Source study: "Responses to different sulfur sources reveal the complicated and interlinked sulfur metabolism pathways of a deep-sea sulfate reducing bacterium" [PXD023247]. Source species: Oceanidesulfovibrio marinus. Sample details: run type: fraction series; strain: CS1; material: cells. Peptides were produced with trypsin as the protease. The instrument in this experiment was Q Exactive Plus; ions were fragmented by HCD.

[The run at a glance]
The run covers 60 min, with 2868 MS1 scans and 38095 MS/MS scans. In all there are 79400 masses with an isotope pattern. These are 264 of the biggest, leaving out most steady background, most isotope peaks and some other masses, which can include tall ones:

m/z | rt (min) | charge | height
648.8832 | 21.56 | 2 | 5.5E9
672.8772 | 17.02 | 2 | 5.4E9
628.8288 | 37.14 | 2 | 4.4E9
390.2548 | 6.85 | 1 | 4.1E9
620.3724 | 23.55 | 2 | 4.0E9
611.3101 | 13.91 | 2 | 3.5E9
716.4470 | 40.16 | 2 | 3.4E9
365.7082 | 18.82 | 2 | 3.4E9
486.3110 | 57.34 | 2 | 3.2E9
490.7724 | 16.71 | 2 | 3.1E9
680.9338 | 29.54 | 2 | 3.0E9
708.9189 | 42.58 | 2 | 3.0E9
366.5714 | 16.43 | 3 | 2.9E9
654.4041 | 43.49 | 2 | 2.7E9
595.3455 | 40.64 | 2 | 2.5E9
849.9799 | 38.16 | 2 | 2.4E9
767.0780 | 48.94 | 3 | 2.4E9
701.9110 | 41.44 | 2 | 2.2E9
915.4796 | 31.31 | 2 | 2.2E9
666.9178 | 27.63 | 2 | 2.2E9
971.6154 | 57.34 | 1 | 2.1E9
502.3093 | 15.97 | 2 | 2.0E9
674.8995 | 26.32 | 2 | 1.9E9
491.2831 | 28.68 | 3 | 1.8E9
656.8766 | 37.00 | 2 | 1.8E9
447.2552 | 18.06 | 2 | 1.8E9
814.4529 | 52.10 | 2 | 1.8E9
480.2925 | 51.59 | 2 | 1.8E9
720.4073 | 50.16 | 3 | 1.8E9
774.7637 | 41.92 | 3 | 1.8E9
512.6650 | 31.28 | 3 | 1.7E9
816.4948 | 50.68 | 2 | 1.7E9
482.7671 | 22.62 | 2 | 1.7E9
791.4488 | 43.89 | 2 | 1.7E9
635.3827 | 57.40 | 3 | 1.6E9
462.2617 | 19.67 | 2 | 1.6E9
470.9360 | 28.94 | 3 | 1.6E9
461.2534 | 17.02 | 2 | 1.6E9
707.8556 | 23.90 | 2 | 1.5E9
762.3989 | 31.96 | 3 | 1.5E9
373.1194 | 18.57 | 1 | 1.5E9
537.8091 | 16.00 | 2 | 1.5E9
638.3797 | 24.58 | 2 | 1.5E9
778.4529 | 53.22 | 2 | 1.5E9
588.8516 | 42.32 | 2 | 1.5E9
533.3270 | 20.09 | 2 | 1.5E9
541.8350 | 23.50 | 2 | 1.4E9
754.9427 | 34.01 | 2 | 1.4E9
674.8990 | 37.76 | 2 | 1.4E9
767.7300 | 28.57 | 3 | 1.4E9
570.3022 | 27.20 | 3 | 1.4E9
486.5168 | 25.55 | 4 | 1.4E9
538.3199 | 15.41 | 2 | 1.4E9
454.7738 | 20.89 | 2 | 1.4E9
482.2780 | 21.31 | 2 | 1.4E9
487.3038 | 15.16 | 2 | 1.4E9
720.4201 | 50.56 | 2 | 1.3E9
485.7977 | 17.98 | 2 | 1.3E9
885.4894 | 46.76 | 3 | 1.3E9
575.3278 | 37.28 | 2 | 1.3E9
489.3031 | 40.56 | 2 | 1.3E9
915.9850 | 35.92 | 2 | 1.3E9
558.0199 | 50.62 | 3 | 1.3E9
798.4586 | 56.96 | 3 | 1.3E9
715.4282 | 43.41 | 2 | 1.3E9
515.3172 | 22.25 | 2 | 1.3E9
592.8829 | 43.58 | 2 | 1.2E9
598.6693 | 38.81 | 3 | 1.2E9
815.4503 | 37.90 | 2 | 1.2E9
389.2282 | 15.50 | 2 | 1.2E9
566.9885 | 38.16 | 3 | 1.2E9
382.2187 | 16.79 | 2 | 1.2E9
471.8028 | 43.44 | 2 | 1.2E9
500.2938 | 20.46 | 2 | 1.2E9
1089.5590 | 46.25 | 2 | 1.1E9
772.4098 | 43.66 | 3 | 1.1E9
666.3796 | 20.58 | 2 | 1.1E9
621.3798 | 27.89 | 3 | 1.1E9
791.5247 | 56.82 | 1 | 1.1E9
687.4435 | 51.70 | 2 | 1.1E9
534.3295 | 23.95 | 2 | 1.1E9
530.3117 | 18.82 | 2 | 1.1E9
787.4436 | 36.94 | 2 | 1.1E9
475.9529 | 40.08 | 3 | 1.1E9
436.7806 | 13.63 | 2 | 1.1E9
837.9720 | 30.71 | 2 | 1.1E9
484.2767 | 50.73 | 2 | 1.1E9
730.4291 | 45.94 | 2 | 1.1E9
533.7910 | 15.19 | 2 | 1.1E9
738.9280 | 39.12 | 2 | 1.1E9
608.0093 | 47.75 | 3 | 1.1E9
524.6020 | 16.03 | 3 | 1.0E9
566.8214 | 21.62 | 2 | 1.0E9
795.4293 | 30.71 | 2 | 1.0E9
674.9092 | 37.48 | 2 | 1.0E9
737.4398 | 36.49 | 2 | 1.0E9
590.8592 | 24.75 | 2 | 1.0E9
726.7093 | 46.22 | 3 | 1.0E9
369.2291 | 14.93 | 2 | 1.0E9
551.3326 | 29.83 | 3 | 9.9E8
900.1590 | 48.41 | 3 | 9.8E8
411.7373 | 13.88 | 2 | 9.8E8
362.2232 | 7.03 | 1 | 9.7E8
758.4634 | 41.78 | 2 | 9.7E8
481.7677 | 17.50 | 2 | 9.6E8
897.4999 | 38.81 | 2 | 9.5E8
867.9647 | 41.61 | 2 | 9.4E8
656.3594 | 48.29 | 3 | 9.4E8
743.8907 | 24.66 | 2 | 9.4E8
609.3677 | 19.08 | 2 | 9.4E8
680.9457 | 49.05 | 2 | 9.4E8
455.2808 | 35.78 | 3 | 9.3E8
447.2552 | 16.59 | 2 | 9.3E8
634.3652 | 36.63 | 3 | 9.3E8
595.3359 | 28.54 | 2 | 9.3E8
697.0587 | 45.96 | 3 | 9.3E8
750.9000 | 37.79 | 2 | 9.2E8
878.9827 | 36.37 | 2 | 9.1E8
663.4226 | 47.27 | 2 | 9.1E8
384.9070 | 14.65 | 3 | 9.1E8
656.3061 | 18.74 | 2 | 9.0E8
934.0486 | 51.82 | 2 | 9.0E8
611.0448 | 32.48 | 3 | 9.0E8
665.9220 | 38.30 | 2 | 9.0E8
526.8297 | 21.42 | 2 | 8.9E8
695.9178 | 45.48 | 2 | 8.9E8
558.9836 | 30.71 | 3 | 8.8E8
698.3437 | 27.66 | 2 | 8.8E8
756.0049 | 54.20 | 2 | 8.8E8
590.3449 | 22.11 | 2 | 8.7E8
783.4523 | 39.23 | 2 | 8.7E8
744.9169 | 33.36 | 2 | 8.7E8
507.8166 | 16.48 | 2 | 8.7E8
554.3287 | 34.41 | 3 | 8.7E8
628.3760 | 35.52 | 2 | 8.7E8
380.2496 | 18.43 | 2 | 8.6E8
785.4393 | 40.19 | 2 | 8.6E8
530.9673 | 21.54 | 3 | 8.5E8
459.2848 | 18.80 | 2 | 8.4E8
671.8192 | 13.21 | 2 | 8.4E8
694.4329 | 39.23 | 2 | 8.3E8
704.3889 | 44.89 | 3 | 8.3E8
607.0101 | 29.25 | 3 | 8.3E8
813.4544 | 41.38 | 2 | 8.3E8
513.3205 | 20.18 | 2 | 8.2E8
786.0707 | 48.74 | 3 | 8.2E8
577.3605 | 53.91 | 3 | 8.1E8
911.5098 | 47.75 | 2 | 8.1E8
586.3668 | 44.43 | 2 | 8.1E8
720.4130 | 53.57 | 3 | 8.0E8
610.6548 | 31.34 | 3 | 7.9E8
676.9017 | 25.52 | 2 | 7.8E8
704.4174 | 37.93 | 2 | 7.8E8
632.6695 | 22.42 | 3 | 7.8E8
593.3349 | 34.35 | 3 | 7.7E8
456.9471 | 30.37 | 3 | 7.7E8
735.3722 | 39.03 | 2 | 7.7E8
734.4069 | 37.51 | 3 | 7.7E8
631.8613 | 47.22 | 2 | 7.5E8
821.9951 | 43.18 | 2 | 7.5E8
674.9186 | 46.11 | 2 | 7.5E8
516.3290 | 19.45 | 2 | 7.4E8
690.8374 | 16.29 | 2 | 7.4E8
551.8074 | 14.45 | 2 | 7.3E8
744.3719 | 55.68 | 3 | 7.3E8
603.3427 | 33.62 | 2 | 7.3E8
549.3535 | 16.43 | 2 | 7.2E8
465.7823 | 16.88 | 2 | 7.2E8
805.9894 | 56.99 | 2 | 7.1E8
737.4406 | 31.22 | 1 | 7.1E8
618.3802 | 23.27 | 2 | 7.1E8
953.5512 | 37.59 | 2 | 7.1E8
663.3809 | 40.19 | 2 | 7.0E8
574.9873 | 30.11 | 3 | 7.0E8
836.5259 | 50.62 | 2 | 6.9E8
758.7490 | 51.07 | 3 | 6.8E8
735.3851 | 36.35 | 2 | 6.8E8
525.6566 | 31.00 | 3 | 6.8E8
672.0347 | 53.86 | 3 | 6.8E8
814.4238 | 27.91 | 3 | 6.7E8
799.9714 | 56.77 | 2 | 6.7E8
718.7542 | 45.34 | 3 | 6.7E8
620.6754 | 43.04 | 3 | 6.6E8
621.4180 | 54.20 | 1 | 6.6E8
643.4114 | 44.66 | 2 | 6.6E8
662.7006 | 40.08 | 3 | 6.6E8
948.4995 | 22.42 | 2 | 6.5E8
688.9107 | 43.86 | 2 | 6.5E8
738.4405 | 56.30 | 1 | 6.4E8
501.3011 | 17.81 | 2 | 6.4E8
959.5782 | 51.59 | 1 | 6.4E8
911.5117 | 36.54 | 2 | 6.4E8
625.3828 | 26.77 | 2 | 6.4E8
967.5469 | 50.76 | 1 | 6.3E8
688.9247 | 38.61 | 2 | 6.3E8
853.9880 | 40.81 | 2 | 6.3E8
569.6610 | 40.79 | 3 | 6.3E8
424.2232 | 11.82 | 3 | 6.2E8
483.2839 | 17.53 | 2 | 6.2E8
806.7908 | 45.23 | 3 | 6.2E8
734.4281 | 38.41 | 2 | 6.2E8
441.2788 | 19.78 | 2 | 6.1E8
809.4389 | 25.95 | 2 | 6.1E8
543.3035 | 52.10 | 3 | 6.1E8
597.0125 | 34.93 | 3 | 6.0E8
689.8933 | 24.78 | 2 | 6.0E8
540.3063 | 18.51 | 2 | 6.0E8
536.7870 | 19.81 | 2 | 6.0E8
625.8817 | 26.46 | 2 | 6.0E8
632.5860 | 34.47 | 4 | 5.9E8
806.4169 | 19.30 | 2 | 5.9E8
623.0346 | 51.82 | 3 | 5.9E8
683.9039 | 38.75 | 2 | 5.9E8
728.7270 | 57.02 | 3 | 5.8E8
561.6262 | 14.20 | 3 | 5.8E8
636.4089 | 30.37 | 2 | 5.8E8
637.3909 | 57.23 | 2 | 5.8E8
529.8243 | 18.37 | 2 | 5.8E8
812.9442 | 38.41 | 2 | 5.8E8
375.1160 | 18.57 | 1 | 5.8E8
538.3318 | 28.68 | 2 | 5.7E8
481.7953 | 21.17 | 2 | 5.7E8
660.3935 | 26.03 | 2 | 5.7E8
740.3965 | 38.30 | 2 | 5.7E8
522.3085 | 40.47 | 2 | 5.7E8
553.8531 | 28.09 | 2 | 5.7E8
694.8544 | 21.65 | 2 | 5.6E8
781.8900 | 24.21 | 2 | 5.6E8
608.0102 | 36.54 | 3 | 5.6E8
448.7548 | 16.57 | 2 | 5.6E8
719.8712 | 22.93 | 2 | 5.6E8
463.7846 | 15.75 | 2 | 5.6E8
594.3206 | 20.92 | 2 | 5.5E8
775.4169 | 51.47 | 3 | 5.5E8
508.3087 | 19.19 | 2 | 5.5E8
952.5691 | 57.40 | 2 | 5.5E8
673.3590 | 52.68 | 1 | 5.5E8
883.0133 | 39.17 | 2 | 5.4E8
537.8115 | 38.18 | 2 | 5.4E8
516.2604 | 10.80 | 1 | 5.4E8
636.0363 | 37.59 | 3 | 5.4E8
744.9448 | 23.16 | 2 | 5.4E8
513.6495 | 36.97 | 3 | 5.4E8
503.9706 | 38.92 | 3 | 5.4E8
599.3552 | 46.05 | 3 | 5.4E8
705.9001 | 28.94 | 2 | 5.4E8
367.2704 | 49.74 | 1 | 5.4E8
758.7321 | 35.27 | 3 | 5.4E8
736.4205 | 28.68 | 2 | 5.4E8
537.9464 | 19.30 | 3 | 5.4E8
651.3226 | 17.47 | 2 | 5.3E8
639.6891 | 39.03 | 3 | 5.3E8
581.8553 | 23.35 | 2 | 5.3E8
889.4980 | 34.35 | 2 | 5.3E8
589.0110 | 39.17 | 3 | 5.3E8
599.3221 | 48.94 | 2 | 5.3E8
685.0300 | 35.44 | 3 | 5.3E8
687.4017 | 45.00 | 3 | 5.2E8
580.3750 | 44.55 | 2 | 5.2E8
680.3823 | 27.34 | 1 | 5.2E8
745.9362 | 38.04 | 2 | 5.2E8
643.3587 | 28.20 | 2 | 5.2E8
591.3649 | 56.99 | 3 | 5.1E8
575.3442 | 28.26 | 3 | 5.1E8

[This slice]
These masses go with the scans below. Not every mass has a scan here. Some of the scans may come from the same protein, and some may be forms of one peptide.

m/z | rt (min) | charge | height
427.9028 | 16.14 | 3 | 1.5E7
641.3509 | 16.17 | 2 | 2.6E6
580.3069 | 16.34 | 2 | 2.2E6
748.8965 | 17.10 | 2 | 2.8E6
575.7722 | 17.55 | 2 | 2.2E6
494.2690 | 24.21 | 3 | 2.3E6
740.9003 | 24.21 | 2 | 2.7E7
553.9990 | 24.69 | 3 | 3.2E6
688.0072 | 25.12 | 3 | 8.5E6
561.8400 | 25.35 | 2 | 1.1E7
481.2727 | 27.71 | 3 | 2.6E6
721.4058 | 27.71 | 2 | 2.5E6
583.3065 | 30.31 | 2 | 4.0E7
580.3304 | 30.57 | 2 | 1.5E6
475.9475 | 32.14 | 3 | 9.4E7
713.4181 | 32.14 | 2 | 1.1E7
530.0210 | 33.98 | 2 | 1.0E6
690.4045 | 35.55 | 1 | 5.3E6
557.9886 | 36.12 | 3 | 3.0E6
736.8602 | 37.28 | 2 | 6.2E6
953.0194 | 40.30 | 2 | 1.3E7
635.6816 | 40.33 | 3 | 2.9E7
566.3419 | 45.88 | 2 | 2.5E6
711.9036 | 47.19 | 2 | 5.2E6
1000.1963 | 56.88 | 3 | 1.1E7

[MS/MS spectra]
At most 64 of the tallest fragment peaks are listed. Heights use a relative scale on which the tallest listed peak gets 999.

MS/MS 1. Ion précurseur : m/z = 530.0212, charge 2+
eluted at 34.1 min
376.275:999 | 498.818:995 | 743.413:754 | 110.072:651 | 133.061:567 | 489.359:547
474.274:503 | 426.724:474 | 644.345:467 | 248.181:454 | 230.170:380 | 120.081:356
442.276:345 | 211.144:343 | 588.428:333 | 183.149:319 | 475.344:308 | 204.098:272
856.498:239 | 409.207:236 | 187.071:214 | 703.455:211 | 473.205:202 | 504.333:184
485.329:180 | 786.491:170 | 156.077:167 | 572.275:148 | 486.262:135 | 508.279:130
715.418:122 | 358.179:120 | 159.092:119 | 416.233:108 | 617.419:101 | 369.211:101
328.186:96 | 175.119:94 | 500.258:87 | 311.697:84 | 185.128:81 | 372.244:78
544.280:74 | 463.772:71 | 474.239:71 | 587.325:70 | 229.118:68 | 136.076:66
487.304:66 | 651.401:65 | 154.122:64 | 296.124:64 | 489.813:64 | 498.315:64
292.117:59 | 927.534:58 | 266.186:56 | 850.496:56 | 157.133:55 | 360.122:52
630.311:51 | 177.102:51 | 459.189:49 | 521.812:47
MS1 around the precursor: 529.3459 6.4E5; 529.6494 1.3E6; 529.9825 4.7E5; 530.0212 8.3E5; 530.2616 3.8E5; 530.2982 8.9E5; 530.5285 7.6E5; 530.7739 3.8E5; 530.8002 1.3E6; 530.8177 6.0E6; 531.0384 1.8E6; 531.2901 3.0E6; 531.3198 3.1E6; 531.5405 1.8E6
Putative peptide: no peptide assigned

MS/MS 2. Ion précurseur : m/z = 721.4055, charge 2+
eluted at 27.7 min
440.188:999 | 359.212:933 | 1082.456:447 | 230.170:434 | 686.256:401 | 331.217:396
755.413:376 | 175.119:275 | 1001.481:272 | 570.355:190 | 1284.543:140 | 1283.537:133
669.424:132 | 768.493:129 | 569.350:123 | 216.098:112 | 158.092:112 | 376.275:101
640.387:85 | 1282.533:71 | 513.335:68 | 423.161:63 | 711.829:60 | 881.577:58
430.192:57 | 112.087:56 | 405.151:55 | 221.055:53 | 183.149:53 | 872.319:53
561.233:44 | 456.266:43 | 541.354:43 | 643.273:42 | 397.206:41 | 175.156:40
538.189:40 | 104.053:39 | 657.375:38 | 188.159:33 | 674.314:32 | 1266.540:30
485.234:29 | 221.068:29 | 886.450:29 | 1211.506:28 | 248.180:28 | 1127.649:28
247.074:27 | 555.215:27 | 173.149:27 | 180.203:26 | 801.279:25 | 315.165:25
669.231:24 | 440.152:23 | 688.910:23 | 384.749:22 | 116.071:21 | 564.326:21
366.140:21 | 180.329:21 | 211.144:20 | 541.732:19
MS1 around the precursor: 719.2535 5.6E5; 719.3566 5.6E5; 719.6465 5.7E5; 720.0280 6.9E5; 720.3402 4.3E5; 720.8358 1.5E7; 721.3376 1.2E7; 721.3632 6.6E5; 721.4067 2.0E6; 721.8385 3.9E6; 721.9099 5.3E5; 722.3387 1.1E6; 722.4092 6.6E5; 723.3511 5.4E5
Putative peptide: TNVDMIVVGHK(tmt) (fairly high, 90%)
Fragment matches: 376.275 y1; 513.335 y2; 570.355 y3; 669.424 y4; 768.493 y5; 384.749 y5 2+; 881.577 y6; 1127.649 y8; 564.326 y8 2+; 216.098 b2; 315.165 b3; 430.192 b4; 561.233 b5; 674.314 b6; 104.053 Imm-M; 230.170 intact tag

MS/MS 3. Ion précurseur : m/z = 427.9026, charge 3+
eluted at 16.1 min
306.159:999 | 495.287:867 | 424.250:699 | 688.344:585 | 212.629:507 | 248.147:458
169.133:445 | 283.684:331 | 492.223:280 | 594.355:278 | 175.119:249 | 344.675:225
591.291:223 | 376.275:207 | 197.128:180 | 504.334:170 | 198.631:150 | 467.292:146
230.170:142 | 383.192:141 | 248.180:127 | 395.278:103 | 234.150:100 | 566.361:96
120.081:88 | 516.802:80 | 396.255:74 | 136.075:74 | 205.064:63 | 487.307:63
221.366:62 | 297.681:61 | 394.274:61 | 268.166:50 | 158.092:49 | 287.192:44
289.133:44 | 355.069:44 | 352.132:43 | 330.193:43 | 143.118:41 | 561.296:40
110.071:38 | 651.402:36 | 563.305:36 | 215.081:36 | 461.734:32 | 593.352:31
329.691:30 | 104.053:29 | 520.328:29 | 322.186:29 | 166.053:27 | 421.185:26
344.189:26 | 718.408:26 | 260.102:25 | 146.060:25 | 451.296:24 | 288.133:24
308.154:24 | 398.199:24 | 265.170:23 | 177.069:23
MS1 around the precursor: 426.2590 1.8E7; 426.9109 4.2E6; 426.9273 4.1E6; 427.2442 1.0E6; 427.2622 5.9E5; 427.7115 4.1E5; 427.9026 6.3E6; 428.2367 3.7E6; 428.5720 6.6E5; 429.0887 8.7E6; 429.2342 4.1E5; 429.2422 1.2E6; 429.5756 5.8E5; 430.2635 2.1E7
Putative peptide: (tmt)-GHAVPVADMR (high, 99%)
Fragment matches: 175.119 y1; 306.159 y2; 421.185 y3; 492.223 y4; 591.291 y5; 688.344 y6; 344.675 y6 2+; 287.192 b1; 424.250 b2; 212.629 b2 2+; 495.287 b3; 248.147 b3 2+; 594.355 b4; 297.681 b4 2+; 158.092 y1-NH3; 289.133 y2-NH3; 396.255 a2; 467.292 a3; 566.361 a4; 169.133 internal-VP-CO; 197.128 internal-VP; 268.166 internal-AVP; 383.192 internal-PVAD; 104.053 Imm-M; 110.071 Imm-H; 230.170 intact tag

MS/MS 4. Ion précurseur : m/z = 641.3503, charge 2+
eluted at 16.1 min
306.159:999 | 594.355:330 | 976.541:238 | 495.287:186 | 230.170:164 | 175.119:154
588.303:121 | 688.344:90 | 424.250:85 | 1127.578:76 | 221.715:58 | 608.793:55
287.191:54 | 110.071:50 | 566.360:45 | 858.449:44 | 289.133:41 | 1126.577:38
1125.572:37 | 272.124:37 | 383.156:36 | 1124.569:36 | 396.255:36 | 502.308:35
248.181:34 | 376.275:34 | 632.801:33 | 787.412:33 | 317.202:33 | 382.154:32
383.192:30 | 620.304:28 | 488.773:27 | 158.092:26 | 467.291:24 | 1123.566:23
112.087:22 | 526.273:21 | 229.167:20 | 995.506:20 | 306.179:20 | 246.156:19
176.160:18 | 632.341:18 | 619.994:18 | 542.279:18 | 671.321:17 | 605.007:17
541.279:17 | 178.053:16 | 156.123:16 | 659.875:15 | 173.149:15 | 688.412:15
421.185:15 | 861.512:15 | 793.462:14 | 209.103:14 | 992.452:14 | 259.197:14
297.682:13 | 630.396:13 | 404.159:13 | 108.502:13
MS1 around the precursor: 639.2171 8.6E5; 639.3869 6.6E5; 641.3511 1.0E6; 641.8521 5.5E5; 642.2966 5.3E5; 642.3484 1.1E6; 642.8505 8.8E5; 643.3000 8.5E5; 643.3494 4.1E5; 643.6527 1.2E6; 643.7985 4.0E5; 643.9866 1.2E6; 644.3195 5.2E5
The same neutral mass as scan 3, in a different charge state and at about the same time. The peaks in common include that scan's b1, b2, b3, b4, y1, y2, y3 and y6.
Putative peptide: (tmt)-GHAVPVADMR (high, 99%)
Fragment matches: 175.119 y1; 306.159 y2; 421.185 y3; 688.344 y6; 787.412 y7; 858.449 y8; 995.506 y9; 287.191 b1; 424.250 b2; 495.287 b3; 594.355 b4; 861.512 b7; 976.541 b8; 488.773 b8 2+; 158.092 y1-NH3; 289.133 y2-NH3; 404.159 y3-NH3; 671.321 y6-NH3; 259.197 a1; 396.255 a2; 467.291 a3; 566.360 a4; 632.341 p-H2O 2+; 209.103 internal-HA; 383.192 internal-PVAD; 110.071 Imm-H; 112.087 Imm-R-NH3; 230.170 intact tag

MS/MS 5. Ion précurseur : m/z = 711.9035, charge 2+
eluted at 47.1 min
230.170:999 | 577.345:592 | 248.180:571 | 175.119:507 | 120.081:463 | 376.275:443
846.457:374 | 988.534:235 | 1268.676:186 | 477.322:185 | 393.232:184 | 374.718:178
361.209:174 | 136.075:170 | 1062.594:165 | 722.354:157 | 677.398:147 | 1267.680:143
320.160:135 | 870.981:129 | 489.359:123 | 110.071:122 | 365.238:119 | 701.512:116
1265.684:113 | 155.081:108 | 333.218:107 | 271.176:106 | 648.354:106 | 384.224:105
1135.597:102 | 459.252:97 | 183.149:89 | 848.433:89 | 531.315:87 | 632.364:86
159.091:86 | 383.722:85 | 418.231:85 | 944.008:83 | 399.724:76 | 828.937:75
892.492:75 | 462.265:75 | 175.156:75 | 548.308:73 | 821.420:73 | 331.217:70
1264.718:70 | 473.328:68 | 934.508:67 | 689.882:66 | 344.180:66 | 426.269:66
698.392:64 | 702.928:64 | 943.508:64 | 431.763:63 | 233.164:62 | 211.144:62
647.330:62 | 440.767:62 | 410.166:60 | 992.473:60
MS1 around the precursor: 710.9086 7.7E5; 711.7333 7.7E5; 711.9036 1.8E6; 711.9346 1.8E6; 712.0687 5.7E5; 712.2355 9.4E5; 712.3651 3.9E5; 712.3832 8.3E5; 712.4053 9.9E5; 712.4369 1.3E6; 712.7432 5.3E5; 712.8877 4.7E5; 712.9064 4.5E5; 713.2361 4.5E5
Putative peptide: (tmt)-MGLTVDAAFIR (high, 99%)
Fragment matches: 175.119 y1; 577.345 y5; 892.492 y8; 1062.594 y10; 361.209 b1; 418.231 b2; 531.315 b3; 632.364 b4; 846.457 b6; 988.534 b8; 1135.597 b9; 271.176 y2-NH3; 333.218 a1; 120.081 Imm-F; 230.170 intact tag
Apparently also in the isolation window: (tmt)-TEFDVILK(tmt) [z=2] - 376.275 y1; 489.359 y2; 701.512 y4; 722.354 b4; 821.420 b5; 934.508 b6

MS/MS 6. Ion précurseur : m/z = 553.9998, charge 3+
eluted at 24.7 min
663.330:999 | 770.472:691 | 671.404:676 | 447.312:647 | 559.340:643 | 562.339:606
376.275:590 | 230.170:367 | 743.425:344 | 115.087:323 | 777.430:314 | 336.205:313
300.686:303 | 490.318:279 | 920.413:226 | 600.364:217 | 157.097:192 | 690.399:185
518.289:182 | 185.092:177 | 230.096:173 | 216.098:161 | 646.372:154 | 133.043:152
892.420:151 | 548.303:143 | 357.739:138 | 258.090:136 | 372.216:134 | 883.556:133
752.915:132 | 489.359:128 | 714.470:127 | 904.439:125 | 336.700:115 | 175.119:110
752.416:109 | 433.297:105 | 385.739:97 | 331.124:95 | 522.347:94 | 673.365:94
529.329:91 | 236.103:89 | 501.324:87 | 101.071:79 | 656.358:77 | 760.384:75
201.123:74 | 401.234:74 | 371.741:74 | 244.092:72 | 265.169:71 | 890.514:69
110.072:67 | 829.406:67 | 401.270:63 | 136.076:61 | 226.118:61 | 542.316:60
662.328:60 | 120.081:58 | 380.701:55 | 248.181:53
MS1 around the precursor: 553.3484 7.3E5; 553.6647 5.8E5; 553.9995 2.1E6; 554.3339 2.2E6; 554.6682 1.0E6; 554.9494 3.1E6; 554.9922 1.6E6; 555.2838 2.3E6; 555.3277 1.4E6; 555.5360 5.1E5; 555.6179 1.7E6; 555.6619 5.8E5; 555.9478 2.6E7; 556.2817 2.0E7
Putative peptide: unassigned

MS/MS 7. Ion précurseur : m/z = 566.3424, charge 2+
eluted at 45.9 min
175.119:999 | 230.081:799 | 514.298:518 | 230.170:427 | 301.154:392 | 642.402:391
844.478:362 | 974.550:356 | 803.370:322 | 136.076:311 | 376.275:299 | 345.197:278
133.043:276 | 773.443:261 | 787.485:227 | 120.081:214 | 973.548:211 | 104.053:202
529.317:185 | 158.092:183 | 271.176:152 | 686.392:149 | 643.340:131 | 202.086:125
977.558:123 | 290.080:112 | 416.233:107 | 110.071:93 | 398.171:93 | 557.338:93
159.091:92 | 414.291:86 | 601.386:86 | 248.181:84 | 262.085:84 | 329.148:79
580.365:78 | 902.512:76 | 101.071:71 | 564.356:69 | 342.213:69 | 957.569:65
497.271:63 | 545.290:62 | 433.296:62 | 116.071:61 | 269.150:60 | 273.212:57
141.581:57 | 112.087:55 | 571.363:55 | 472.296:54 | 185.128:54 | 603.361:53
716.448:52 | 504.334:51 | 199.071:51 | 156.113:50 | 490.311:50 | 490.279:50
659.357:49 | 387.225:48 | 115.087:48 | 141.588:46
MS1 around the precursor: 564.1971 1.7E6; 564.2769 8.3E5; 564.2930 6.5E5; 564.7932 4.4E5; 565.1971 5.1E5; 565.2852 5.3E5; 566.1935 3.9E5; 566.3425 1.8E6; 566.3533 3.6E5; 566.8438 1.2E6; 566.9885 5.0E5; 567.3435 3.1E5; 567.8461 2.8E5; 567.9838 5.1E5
Putative peptide: (tmt)-DALLMALR (high, 99%)
Fragment matches: 175.119 y1; 490.279 y4; 603.361 y5; 716.448 y6; 787.485 y7; 345.197 b1; 416.233 b2; 529.317 b3; 642.402 b4; 773.443 b5; 844.478 b6; 957.569 b7; 158.092 y1-NH3; 271.176 y2-NH3; 342.213 y3-NH3; 557.338 p-H2O 2+; 104.053 Imm-M; 112.087 Imm-R-NH3; 230.170 intact tag

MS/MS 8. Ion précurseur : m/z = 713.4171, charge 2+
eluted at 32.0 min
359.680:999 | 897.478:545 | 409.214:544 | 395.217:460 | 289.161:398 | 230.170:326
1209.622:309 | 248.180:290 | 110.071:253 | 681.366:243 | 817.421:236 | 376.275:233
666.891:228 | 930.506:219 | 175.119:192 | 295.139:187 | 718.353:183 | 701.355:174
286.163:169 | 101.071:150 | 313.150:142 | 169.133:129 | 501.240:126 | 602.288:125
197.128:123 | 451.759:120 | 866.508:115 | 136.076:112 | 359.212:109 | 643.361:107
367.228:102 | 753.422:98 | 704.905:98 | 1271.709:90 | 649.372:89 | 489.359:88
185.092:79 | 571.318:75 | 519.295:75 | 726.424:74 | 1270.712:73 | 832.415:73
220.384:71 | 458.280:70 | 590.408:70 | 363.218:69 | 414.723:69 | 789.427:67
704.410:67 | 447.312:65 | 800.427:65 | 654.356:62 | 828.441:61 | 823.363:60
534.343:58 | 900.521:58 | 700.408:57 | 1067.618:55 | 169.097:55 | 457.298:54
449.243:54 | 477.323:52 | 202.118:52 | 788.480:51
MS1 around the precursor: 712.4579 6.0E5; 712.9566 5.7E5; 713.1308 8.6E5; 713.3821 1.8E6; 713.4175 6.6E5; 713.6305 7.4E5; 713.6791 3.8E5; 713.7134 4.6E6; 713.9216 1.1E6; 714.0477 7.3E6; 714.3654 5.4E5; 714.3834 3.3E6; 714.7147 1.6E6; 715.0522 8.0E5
Putative peptide: (tmt)-EVLELSHITR (fairly high, 90%)
Fragment matches: 175.119 y1; 726.424 y6; 1067.618 y9; 359.212 b1; 458.280 b2; 700.408 b4; 900.521 b6; 519.295 b7 2+; 704.410 p-H2O 2+; 704.905 p-NH3 2+; 110.071 Imm-H; 230.170 intact tag

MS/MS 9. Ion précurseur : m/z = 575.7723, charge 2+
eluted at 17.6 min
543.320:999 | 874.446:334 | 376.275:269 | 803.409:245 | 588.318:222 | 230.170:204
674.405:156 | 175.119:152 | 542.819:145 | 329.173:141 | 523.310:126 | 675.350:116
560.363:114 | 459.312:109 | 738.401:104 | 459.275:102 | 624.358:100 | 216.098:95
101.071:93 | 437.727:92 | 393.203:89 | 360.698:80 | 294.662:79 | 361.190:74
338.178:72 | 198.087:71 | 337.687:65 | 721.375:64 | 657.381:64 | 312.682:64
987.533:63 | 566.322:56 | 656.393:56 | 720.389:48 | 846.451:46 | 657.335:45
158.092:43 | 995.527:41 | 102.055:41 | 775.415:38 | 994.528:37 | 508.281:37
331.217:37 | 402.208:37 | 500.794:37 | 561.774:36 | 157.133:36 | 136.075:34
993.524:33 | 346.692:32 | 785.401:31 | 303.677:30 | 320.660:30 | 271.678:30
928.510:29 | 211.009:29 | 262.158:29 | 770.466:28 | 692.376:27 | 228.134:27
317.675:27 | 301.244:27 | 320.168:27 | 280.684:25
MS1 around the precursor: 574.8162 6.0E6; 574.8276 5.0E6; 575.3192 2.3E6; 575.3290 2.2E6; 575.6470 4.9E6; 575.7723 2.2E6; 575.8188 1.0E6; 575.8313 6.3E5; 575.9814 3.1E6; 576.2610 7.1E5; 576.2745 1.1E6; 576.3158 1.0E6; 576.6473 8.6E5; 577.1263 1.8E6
Putative peptide: no confident match
Some peaks fit a peptide that may have been co-isolated: (tmt)-TQESQALNTM(ox)K(tmt) [z=3] - 376.275 y1; 459.275 b2; 523.310 y2; 588.318 b3; 624.358 y3; 675.350 b4; 738.401 y4; 803.409 b5; 874.446 b6; 987.533 b7

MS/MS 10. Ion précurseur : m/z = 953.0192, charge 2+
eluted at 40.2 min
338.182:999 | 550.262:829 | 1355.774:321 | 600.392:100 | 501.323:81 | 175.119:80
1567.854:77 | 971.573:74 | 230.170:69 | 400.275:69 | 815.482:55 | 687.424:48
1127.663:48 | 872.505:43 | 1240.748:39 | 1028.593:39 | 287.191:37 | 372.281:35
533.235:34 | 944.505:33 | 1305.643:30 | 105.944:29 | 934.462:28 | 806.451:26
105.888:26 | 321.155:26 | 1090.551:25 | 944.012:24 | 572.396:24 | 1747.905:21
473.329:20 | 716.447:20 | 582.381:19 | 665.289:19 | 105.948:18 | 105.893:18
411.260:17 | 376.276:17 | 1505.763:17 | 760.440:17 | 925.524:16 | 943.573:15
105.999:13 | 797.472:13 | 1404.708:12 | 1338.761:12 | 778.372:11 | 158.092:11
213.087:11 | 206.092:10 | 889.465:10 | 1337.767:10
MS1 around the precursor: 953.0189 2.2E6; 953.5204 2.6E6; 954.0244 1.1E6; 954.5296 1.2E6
Putative peptide: (tmt)-GLTVSQGVGVIDPDYR (high, 99%)
Fragment matches: 175.119 y1; 338.182 y2; 550.262 y4; 665.289 y5; 778.372 y6; 934.462 y8; 1090.551 y10; 1305.643 y12; 1404.708 y13; 1505.763 y14; 287.191 b1; 400.275 b2; 501.323 b3; 600.392 b4; 687.424 b5; 815.482 b6; 872.505 b7; 971.573 b8; 1028.593 b9; 1127.663 b10; 1240.748 b11; 1355.774 b12; 1567.854 b14; 158.092 y1-NH3; 321.155 y2-NH3; 533.235 y4-NH3; 582.381 b4-H2O; 797.472 b6-H2O; 1337.767 b12-H2O; 372.281 a2; 473.329 a3; 572.396 a4; 943.573 a8; 944.012 p-H2O 2+; 944.505 p-NH3 2+; 213.087 internal-DP; 230.170 intact tag; 1338.761 b12-H2O M+1

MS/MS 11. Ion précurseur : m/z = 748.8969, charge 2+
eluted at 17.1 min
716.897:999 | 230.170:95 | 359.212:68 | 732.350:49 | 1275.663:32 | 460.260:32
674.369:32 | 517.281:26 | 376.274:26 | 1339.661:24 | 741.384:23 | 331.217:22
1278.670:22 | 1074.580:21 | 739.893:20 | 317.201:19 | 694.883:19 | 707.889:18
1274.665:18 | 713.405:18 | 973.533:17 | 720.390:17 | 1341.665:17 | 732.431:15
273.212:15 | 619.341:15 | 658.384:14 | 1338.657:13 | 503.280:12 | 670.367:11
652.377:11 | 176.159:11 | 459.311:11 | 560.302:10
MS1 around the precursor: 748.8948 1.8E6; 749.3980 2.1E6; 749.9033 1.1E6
Putative peptide: (tmt)-ETGPVTC(cam)M(ox)K(tmt) (fairly high, 90%)
Fragment matches: 376.274 y1; 359.212 b1; 460.260 b2; 517.281 b3; 713.405 b5; 459.311 y2-CH4SO; 619.341 y3-CH4SO; 720.390 y4-CH4SO; 973.533 y7-CH4SO; 1074.580 y8-CH4SO; 331.217 a1; 716.897 p-CH4SO 2+; 739.893 p-H2O 2+; 230.170 intact tag

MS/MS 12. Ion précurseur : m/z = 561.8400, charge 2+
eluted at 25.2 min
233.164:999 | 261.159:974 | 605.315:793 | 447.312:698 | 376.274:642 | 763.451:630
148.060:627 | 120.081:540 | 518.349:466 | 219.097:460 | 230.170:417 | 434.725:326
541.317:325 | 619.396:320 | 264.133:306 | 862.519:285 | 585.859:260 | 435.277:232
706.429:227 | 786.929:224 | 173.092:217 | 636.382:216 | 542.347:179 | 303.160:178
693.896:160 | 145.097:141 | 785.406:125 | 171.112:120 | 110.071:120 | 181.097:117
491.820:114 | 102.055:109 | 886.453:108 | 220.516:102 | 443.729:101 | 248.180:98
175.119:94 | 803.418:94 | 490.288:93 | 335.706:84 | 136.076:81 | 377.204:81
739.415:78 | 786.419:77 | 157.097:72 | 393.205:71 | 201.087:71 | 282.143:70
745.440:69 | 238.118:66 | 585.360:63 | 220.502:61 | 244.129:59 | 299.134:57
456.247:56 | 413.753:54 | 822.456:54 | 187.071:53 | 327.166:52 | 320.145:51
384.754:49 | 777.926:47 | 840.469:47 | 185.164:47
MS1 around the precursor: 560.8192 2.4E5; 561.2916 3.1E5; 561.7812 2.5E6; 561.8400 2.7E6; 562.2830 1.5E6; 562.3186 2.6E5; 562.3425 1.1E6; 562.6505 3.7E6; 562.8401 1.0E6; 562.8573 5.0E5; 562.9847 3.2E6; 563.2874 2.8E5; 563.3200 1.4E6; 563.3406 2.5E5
Putative peptide: FLVGSTAAK(tmt) (high, 99%)
Fragment matches: 376.274 y1; 447.312 y2; 518.349 y3; 619.396 y4; 706.429 y5; 763.451 y6; 862.519 y7; 261.159 b2; 745.440 y6-H2O; 233.164 a2; 145.097 internal-TA-CO; 157.097 internal-VG; 173.092 internal-TA; 244.129 internal-VGS; 120.081 Imm-F; 230.170 intact tag

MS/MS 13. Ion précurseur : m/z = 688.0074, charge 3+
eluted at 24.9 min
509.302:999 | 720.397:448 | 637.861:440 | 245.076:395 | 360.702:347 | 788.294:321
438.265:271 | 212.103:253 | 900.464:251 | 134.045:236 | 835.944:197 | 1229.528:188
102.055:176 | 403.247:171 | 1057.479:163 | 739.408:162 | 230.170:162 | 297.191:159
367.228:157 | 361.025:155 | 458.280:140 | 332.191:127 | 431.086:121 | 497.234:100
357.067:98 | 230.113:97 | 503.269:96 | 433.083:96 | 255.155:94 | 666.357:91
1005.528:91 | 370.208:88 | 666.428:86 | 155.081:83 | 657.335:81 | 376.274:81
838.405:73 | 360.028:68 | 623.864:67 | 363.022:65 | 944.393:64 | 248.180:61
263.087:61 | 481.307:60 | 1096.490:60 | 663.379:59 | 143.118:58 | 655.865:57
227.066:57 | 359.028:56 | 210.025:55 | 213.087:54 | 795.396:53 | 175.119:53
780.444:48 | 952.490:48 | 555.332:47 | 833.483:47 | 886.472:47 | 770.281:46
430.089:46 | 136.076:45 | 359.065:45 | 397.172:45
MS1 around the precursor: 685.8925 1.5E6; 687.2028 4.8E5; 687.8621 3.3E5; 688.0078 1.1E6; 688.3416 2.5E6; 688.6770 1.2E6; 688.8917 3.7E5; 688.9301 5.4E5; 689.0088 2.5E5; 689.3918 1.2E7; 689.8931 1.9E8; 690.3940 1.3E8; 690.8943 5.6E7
Putative peptide: (tmt)-HAAPGGIGDLRPPSDEED (high, 99%)
Fragment matches: 134.045 y1; 263.087 y2; 788.294 y7; 944.393 y8; 1057.479 y9; 1229.528 y11; 367.228 b1; 438.265 b2; 509.302 b3; 255.155 b3 2+; 663.379 b5; 332.191 b5 2+; 720.397 b6; 360.702 b6 2+; 833.483 b7; 1005.528 b9; 503.269 b9 2+; 637.861 b11 2+; 835.944 b15 2+; 900.464 b16 2+; 245.076 y2-H2O; 770.281 y7-H2O; 481.307 a3; 155.081 internal-PG; 212.103 internal-PGG; 397.172 internal-PPSD; 497.234 internal-PGGIGD; 102.055 Imm-E; 230.170 intact tag

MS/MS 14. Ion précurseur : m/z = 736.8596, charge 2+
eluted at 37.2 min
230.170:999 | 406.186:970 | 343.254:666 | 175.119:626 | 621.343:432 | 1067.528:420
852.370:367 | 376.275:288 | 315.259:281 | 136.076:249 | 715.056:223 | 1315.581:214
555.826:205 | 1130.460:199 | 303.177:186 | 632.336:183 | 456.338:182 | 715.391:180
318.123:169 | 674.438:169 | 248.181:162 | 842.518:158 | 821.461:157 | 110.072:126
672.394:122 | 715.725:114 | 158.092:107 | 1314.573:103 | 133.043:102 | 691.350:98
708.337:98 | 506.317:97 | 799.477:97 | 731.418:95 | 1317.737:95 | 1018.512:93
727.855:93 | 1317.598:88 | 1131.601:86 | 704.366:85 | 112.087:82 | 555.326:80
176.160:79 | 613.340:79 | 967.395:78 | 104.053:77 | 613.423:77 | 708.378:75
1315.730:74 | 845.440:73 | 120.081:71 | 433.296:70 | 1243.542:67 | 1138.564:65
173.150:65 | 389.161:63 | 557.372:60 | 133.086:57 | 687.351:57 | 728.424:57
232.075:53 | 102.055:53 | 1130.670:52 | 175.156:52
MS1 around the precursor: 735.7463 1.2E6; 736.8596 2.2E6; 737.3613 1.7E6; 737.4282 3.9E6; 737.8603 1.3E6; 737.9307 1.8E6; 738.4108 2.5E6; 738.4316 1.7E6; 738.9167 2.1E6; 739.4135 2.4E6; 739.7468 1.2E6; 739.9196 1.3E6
Putative peptide: (tmt)-LYDSIMDAC(cam)R (high, 99%)
Fragment matches: 175.119 y1; 406.186 y3; 852.370 y7; 967.395 y8; 1130.460 y9; 343.254 b1; 506.317 b2; 621.343 b3; 708.378 b4; 821.461 b5; 1067.528 b7; 1138.564 b8; 158.092 y1-NH3; 318.123 y2-NH3; 389.161 y3-NH3; 315.259 a1; 727.855 p-H2O 2+; 232.075 internal-AC(cam); 104.053 Imm-M; 112.087 Imm-R-NH3; 133.043 Imm-C(cam); 136.076 Imm-Y; 230.170 intact tag
Apparently also in the isolation window: (tmt)-LITAVDVTEQR [z=2] - 303.177 y2; 456.338 b2; 632.336 y5; 842.518 b6; 1018.512 y9; 1131.601 y10

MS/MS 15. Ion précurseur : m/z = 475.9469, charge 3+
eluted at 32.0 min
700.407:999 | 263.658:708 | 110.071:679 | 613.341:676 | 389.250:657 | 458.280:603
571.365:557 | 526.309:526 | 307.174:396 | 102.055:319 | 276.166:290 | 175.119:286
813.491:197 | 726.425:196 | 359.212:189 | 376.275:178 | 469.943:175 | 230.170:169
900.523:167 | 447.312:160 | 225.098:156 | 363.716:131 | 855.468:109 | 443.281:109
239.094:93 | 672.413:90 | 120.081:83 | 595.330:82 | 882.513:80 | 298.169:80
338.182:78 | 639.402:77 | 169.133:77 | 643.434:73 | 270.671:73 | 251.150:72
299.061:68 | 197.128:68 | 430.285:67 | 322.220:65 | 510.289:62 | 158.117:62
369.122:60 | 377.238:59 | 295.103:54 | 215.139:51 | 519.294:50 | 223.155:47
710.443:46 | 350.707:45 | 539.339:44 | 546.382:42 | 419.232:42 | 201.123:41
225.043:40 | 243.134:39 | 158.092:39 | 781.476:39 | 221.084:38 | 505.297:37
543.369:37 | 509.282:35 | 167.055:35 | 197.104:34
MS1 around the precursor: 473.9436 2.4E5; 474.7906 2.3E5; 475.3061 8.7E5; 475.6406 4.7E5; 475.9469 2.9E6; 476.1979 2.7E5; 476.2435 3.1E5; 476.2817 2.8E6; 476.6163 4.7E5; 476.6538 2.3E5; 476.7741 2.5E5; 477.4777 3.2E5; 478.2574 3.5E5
Same neutral mass as scan 8, at another charge and at about the same time. Recurring here: that scan's b1, b2, b4, b6, b7 2+, y1 and y6.
Putative peptide: (tmt)-EVLELSHITR (high, 99%)
Fragment matches: 175.119 y1; 276.166 y2; 389.250 y3; 526.309 y4; 263.658 y4 2+; 613.341 y5; 307.174 y5 2+; 726.425 y6; 363.716 y6 2+; 855.468 y7; 359.212 b1; 458.280 b2; 571.365 b3; 700.407 b4; 813.491 b5; 900.523 b6; 519.294 b7 2+; 158.092 y1-NH3; 509.282 y4-NH3; 595.330 y5-H2O; 298.169 y5-H2O 2+; 419.232 y7-H2O 2+; 882.513 b6-H2O; 510.289 b7-H2O 2+; 430.285 a2; 543.369 a3; 672.413 a4; 469.943 p-H2O 3+; 197.104 internal-SH-CO; 197.128 internal-IT-H2O; 201.123 internal-LS; 215.139 internal-IT; 223.155 internal-HI-CO; 225.098 internal-SH; 243.134 internal-LE; 251.150 internal-HI; 338.182 internal-LSH; 102.055 Imm-E; 110.071 Imm-H; 230.170 intact tag
Apparently also in the isolation window: (tmt)-GGVPVAAPVAK(tmt) [z=3] - 376.275 y1; 443.281 b3; 447.312 y2; 546.382 y3; 639.402 b5; 643.434 y4; 710.443 b6; 781.476 b7

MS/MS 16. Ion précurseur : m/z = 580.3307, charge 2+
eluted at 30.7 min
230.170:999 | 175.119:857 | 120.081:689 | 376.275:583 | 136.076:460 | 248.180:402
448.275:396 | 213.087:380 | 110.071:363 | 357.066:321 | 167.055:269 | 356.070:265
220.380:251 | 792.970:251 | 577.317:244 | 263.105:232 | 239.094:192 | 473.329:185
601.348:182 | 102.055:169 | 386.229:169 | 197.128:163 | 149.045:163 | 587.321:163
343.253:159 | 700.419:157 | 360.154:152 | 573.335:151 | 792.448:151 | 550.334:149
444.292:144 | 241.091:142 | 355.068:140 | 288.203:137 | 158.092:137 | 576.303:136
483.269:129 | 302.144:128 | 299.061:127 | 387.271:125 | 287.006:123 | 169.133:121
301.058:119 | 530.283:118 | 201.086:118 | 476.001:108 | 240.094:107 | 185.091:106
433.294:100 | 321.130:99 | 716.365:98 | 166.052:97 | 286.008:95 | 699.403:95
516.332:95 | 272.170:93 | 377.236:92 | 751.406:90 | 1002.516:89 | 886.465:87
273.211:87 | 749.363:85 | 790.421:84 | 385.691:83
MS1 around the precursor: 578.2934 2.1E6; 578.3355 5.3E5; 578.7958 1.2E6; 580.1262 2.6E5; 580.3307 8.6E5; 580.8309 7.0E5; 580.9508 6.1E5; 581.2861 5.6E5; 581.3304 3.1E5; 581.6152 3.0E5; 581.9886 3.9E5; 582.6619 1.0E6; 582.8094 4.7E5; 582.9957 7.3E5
Putative peptide: (tmt)-LEDELGVR (medium, 65%); alternatively other (very low, 35%)
Fragment matches: 175.119 y1; 444.292 y4; 573.335 y5; 343.253 b1; 587.321 b3; 716.365 b4; 886.465 b6; 158.092 y1-NH3; 102.055 Imm-E; 230.170 intact tag

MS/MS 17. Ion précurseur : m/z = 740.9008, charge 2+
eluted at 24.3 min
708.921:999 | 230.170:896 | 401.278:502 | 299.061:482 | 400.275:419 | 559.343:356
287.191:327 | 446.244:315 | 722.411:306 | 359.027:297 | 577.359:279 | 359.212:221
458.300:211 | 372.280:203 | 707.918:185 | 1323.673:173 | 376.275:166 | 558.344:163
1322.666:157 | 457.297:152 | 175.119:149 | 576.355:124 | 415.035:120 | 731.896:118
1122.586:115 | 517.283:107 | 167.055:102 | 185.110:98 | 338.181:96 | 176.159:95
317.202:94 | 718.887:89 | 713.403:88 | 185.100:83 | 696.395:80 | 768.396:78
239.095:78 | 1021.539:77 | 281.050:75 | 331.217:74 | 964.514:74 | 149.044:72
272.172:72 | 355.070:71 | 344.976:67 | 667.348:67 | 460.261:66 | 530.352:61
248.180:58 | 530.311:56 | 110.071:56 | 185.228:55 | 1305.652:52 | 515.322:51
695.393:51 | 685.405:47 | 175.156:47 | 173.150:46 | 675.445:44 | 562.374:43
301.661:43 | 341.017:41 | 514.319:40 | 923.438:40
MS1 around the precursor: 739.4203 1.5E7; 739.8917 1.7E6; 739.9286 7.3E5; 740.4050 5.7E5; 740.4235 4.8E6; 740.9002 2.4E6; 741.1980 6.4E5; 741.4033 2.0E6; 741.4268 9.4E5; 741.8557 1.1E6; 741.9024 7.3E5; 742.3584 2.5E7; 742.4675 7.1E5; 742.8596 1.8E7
Against scan 11, the neutral mass is about 15.99 Da lighter. Recurring here: that scan's b1, b2, b3, b5 and y1.
Putative peptide: (tmt)-ETGPVTC(cam)MK(tmt) (fairly high, 90%)
Fragment matches: 376.275 y1; 667.348 y3; 768.396 y4; 964.514 y6; 1021.539 y7; 1122.586 y8; 359.212 b1; 460.261 b2; 517.283 b3; 713.403 b5; 695.393 b5-H2O; 331.217 a1; 685.405 a5; 731.896 p-H2O 2+; 230.170 intact tag

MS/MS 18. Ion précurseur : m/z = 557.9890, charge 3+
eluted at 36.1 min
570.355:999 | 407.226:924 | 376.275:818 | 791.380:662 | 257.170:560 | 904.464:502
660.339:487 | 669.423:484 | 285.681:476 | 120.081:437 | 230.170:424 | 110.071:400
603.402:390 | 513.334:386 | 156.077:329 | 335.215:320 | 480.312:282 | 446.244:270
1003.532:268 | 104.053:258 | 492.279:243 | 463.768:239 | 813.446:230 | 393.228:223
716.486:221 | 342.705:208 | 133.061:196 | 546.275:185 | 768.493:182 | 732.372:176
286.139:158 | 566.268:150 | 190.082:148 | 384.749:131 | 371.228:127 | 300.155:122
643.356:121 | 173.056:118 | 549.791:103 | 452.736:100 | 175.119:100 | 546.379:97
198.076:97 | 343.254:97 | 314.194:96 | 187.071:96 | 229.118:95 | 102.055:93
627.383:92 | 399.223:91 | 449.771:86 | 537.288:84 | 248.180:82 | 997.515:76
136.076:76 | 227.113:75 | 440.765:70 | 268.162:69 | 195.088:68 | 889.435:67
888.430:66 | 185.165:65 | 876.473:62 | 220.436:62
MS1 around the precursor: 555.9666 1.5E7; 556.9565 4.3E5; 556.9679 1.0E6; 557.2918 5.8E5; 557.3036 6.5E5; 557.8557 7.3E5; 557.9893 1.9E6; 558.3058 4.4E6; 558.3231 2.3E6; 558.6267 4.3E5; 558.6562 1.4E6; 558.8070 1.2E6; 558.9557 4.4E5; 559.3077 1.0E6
Compared with scan 2, the neutral mass is about 230.15 Da heavier. The peaks in common include scan 2's y1, y2, y3, y4, y5 and y5 2+. Shifted by that mass: scan 2's b2 to 446.244, b4 to 660.339, b5 to 791.380, b6 to 904.464.
Putative peptide: (tmt)-TN(deam)VDMIVVGHK(tmt) (fairly high, 95%)
Fragment matches: 376.275 y1; 513.334 y2; 257.170 y2 2+; 570.355 y3; 285.681 y3 2+; 669.423 y4; 335.215 y4 2+; 768.493 y5; 384.749 y5 2+; 446.244 b2; 660.339 b4; 791.380 b5; 904.464 b6; 1003.532 b7; 876.473 a6; 195.088 internal-GH; 104.053 Imm-M; 110.071 Imm-H; 230.170 intact tag

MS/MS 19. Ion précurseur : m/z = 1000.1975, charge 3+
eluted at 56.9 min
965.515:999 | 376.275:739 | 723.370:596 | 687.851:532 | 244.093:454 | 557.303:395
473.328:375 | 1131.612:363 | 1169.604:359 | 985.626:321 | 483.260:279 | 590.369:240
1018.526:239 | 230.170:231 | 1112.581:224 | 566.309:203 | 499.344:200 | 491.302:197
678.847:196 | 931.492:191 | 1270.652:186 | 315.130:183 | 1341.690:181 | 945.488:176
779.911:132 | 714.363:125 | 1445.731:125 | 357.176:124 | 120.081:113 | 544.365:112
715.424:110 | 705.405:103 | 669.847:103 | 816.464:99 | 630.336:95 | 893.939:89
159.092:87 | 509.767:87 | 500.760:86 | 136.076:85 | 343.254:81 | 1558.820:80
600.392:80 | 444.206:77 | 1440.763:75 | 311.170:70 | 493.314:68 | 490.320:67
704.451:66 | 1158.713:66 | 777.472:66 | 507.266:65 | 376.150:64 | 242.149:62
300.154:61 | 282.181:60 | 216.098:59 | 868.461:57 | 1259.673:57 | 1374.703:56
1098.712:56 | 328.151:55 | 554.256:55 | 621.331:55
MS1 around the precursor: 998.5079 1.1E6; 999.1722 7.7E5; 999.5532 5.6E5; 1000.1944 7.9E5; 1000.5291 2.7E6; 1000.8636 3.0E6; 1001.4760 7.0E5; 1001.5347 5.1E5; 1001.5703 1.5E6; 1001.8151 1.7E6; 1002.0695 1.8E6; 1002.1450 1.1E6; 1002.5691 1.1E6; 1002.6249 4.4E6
Putative peptide: (tmt)-IGVTDTDSLQDALVATGFPYDVDK(tmt) (high, 99%)
Fragment matches: 376.275 y1; 491.302 y2; 590.369 y3; 705.405 y4; 868.461 y5; 965.515 y6; 483.260 y6 2+; 1112.581 y7; 1169.604 y8; 1270.652 y9; 1341.690 y10; 1440.763 y11; 343.254 b1; 499.344 b3; 600.392 b4; 715.424 b5; 816.464 b6; 931.492 b7; 1018.526 b8; 1131.612 b9; 1259.673 b10; 1374.703 b11; 1445.731 b12; 1558.820 b13; 216.098 internal-QD-CO; 242.149 internal-LQ; 244.093 internal-QD; 300.154 internal-DAL; 315.130 internal-QDA; 357.176 internal-LQD; 376.150 internal-PYD; 444.206 internal-DSLQ; 120.081 Imm-F; 136.076 Imm-Y; 230.170 intact tag

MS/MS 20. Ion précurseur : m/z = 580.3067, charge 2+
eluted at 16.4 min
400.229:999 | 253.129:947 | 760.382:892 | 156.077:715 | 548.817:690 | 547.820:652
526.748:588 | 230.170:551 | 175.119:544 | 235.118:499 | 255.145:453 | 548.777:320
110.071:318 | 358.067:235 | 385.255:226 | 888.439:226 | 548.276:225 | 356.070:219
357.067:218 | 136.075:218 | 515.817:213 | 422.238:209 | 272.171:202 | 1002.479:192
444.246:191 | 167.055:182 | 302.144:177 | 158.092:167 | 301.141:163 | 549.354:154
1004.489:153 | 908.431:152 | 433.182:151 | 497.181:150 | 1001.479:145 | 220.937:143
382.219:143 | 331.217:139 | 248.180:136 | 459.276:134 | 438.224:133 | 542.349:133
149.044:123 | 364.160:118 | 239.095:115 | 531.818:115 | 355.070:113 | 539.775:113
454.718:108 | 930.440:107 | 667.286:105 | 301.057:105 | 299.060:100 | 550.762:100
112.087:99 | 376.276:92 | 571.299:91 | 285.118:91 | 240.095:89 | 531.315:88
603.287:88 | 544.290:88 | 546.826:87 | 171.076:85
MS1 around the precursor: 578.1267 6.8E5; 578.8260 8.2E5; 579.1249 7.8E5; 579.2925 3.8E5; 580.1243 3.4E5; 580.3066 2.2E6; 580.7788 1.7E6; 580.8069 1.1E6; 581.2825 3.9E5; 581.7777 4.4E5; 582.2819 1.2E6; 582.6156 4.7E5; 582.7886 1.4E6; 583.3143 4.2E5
Putative peptide: (tmt)-TQWDQPR (high, 99%)
Fragment matches: 175.119 y1; 272.171 y2; 400.229 y3; 331.217 b1; 459.276 b2; 760.382 b4; 888.439 b5; 158.092 y1-NH3; 255.145 y2-NH3; 382.219 y3-H2O; 571.299 p-H2O 2+; 112.087 Imm-R-NH3; 230.170 intact tag

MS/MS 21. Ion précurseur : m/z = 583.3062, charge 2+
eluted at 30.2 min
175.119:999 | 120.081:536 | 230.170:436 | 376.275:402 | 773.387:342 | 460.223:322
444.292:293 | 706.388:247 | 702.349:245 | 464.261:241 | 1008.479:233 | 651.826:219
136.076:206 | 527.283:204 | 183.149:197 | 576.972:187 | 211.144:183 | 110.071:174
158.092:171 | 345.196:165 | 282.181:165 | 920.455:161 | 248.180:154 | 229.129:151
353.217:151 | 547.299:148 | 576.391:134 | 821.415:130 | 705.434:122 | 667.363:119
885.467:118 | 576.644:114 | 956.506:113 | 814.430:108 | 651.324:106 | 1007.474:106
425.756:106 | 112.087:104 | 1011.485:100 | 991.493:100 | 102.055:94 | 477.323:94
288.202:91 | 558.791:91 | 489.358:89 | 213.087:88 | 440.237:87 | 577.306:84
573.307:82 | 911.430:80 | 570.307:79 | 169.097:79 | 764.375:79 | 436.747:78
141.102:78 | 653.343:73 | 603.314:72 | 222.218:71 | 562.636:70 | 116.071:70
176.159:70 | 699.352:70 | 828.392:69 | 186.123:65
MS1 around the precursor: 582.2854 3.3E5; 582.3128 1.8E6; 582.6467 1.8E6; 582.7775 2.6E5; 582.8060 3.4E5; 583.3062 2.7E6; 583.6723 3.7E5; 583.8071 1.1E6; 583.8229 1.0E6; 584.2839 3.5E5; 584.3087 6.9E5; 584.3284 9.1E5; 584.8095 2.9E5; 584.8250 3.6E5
Putative peptide: (tmt)-DDLEAFAR (high, 99%)
Fragment matches: 175.119 y1; 464.261 y4; 706.388 y6; 821.415 y7; 345.196 b1; 460.223 b2; 573.307 b3; 702.349 b4; 773.387 b5; 920.455 b6; 991.493 b7; 158.092 y1-NH3; 229.129 y2-NH3; 102.055 Imm-E; 112.087 Imm-R-NH3; 120.081 Imm-F; 230.170 intact tag

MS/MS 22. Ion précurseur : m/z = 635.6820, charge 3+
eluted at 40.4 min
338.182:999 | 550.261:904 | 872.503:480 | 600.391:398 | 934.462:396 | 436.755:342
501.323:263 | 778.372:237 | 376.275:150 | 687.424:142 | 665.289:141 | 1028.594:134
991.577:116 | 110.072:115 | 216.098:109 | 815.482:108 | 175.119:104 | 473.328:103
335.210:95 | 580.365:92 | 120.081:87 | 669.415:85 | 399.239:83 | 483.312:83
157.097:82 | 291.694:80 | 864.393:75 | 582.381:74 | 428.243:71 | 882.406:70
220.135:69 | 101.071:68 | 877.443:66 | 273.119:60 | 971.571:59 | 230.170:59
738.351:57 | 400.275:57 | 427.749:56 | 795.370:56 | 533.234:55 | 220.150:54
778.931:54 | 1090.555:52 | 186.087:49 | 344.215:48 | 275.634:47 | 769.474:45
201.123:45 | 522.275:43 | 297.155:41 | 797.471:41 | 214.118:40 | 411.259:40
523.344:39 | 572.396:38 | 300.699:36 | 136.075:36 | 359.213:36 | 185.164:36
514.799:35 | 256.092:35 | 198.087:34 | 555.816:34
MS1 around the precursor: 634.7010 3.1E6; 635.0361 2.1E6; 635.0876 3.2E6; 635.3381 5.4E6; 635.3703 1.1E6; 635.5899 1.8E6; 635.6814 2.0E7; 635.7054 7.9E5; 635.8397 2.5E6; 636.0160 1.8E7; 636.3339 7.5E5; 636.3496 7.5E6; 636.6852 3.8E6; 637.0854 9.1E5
The same neutral mass as scan 10, at another charge and at about the same time. Recurring here: scan 10's b9, y1, y2, y4, y5, y6, y8 and y10.
Putative peptide: (tmt)-GLTVSQGVGVIDPDYR (high, 99%)
Fragment matches: 175.119 y1; 338.182 y2; 550.261 y4; 275.634 y4 2+; 665.289 y5; 778.372 y6; 877.443 y7; 934.462 y8; 1090.555 y10; 400.275 b2; 501.323 b3; 600.391 b4; 687.424 b5; 815.482 b6; 872.503 b7; 971.571 b8; 1028.594 b9; 533.234 y4-NH3; 483.312 b3-H2O; 582.381 b4-H2O; 669.415 b5-H2O; 797.471 b6-H2O; 473.328 a3; 572.396 a4; 157.097 internal-GV; 186.087 internal-QG; 198.087 internal-SQ-H2O; 201.123 internal-TV; 214.118 internal-GVG; 216.098 internal-SQ; 273.119 internal-SQG; 101.071 Imm-Q; 136.075 Imm-Y; 230.170 intact tag
Apparently also in the isolation window: (tmt)-EYTDGSVDITVHPGGSLGFK(tmt) [z=4] - 376.275 y1; 522.275 b2; 523.344 y2; 580.365 y3; 738.351 b4; 795.370 b5; 882.406 b6; 991.577 y8

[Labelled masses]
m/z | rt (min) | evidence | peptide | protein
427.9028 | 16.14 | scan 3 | (tmt)-GHAVPVADMR | Chemotaxis protein CheW (A0A6P1ZFH2)
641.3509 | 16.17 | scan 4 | (tmt)-GHAVPVADMR | Chemotaxis protein CheW (A0A6P1ZFH2)
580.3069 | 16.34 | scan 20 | (tmt)-TQWDQPR | Inositol-1-monophosphatase (A0ABX6NMF6)
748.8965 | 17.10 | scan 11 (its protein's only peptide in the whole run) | (tmt)-ETGPVTC(cam)M(ox)K(tmt) | Cytochrome C (A0A6P1ZF51) (rests on one peptide)
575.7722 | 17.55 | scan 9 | not assigned | -
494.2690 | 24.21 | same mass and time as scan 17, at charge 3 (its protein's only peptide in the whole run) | (tmt)-ETGPVTC(cam)MK(tmt) | Cytochrome C (A0A6P1ZF51) (rests on one peptide)
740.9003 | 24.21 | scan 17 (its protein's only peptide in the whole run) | (tmt)-ETGPVTC(cam)MK(tmt) | Cytochrome C (A0A6P1ZF51) (rests on one peptide)
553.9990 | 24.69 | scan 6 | not assigned | -
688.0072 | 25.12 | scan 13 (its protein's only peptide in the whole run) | (tmt)-HAAPGGIGDLRPPSDEED | YkgJ family cysteine cluster protein (A0ABX6NJ66) (rests on one peptide)
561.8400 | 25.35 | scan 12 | FLVGSTAAK(tmt) | Universal stress protein (A0A6P1ZNJ7)
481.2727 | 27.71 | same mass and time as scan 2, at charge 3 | TNVDMIVVGHK(tmt) | Universal stress protein (A0A6P1ZNJ7)
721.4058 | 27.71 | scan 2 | TNVDMIVVGHK(tmt) | Universal stress protein (A0A6P1ZNJ7)
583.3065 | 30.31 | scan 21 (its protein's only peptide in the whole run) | (tmt)-DDLEAFAR | PaaI family thioesterase (A0ABX6NEY3) (rests on one peptide)
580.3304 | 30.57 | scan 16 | (tmt)-LEDELGVR (uncertain) | LysR family transcriptional regulator (A0ABX6NDM1), if the peptide is right
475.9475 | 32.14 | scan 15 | (tmt)-EVLELSHITR | Chemotaxis protein CheW (A0A6P1ZFH2)
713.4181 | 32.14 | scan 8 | (tmt)-EVLELSHITR | Chemotaxis protein CheW (A0A6P1ZFH2)
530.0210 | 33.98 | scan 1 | not assigned | -
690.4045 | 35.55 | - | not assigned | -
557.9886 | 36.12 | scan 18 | (tmt)-TN(deam)VDMIVVGHK(tmt) | Universal stress protein (A0A6P1ZNJ7)
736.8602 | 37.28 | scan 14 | (tmt)-LYDSIMDAC(cam)R | LysR family transcriptional regulator (A0ABX6NDM1)
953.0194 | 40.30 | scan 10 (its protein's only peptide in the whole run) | (tmt)-GLTVSQGVGVIDPDYR | dUTP diphosphatase (A0ABX6NDZ0) (rests on one peptide)
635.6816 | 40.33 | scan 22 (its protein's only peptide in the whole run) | (tmt)-GLTVSQGVGVIDPDYR | dUTP diphosphatase (A0ABX6NDZ0) (rests on one peptide)
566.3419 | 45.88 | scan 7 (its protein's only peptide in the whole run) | (tmt)-DALLMALR | Chloride channel protein (A0ABX6NKL1) (rests on one peptide)
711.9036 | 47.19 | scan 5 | (tmt)-MGLTVDAAFIR | Chemotaxis protein CheW (A0A6P1ZFH2)
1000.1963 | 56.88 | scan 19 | (tmt)-IGVTDTDSLQDALVATGFPYDVDK(tmt) | Inositol-1-monophosphatase (A0ABX6NMF6)

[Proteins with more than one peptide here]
- Scans 2, 12 and 18: 2 peptides of Universal stress protein (DQK91_02470, A0A6P1ZNJ7). These scans cover residues 100-110 and 118-126 of its 139 residues.
- Scans 3, 4, 5, 8 and 15: 3 peptides of Chemotaxis protein CheW (DQK91_14080, A0A6P1ZFH2). These scans cover residues 28-37, 53-62 and 116-126 of its 169 residues.
- Scans 19 and 20: 2 peptides of Inositol-1-monophosphatase (E8L03_03910, A0ABX6NMF6). These scans cover residues 23-29 and 139-162 of its 259 residues.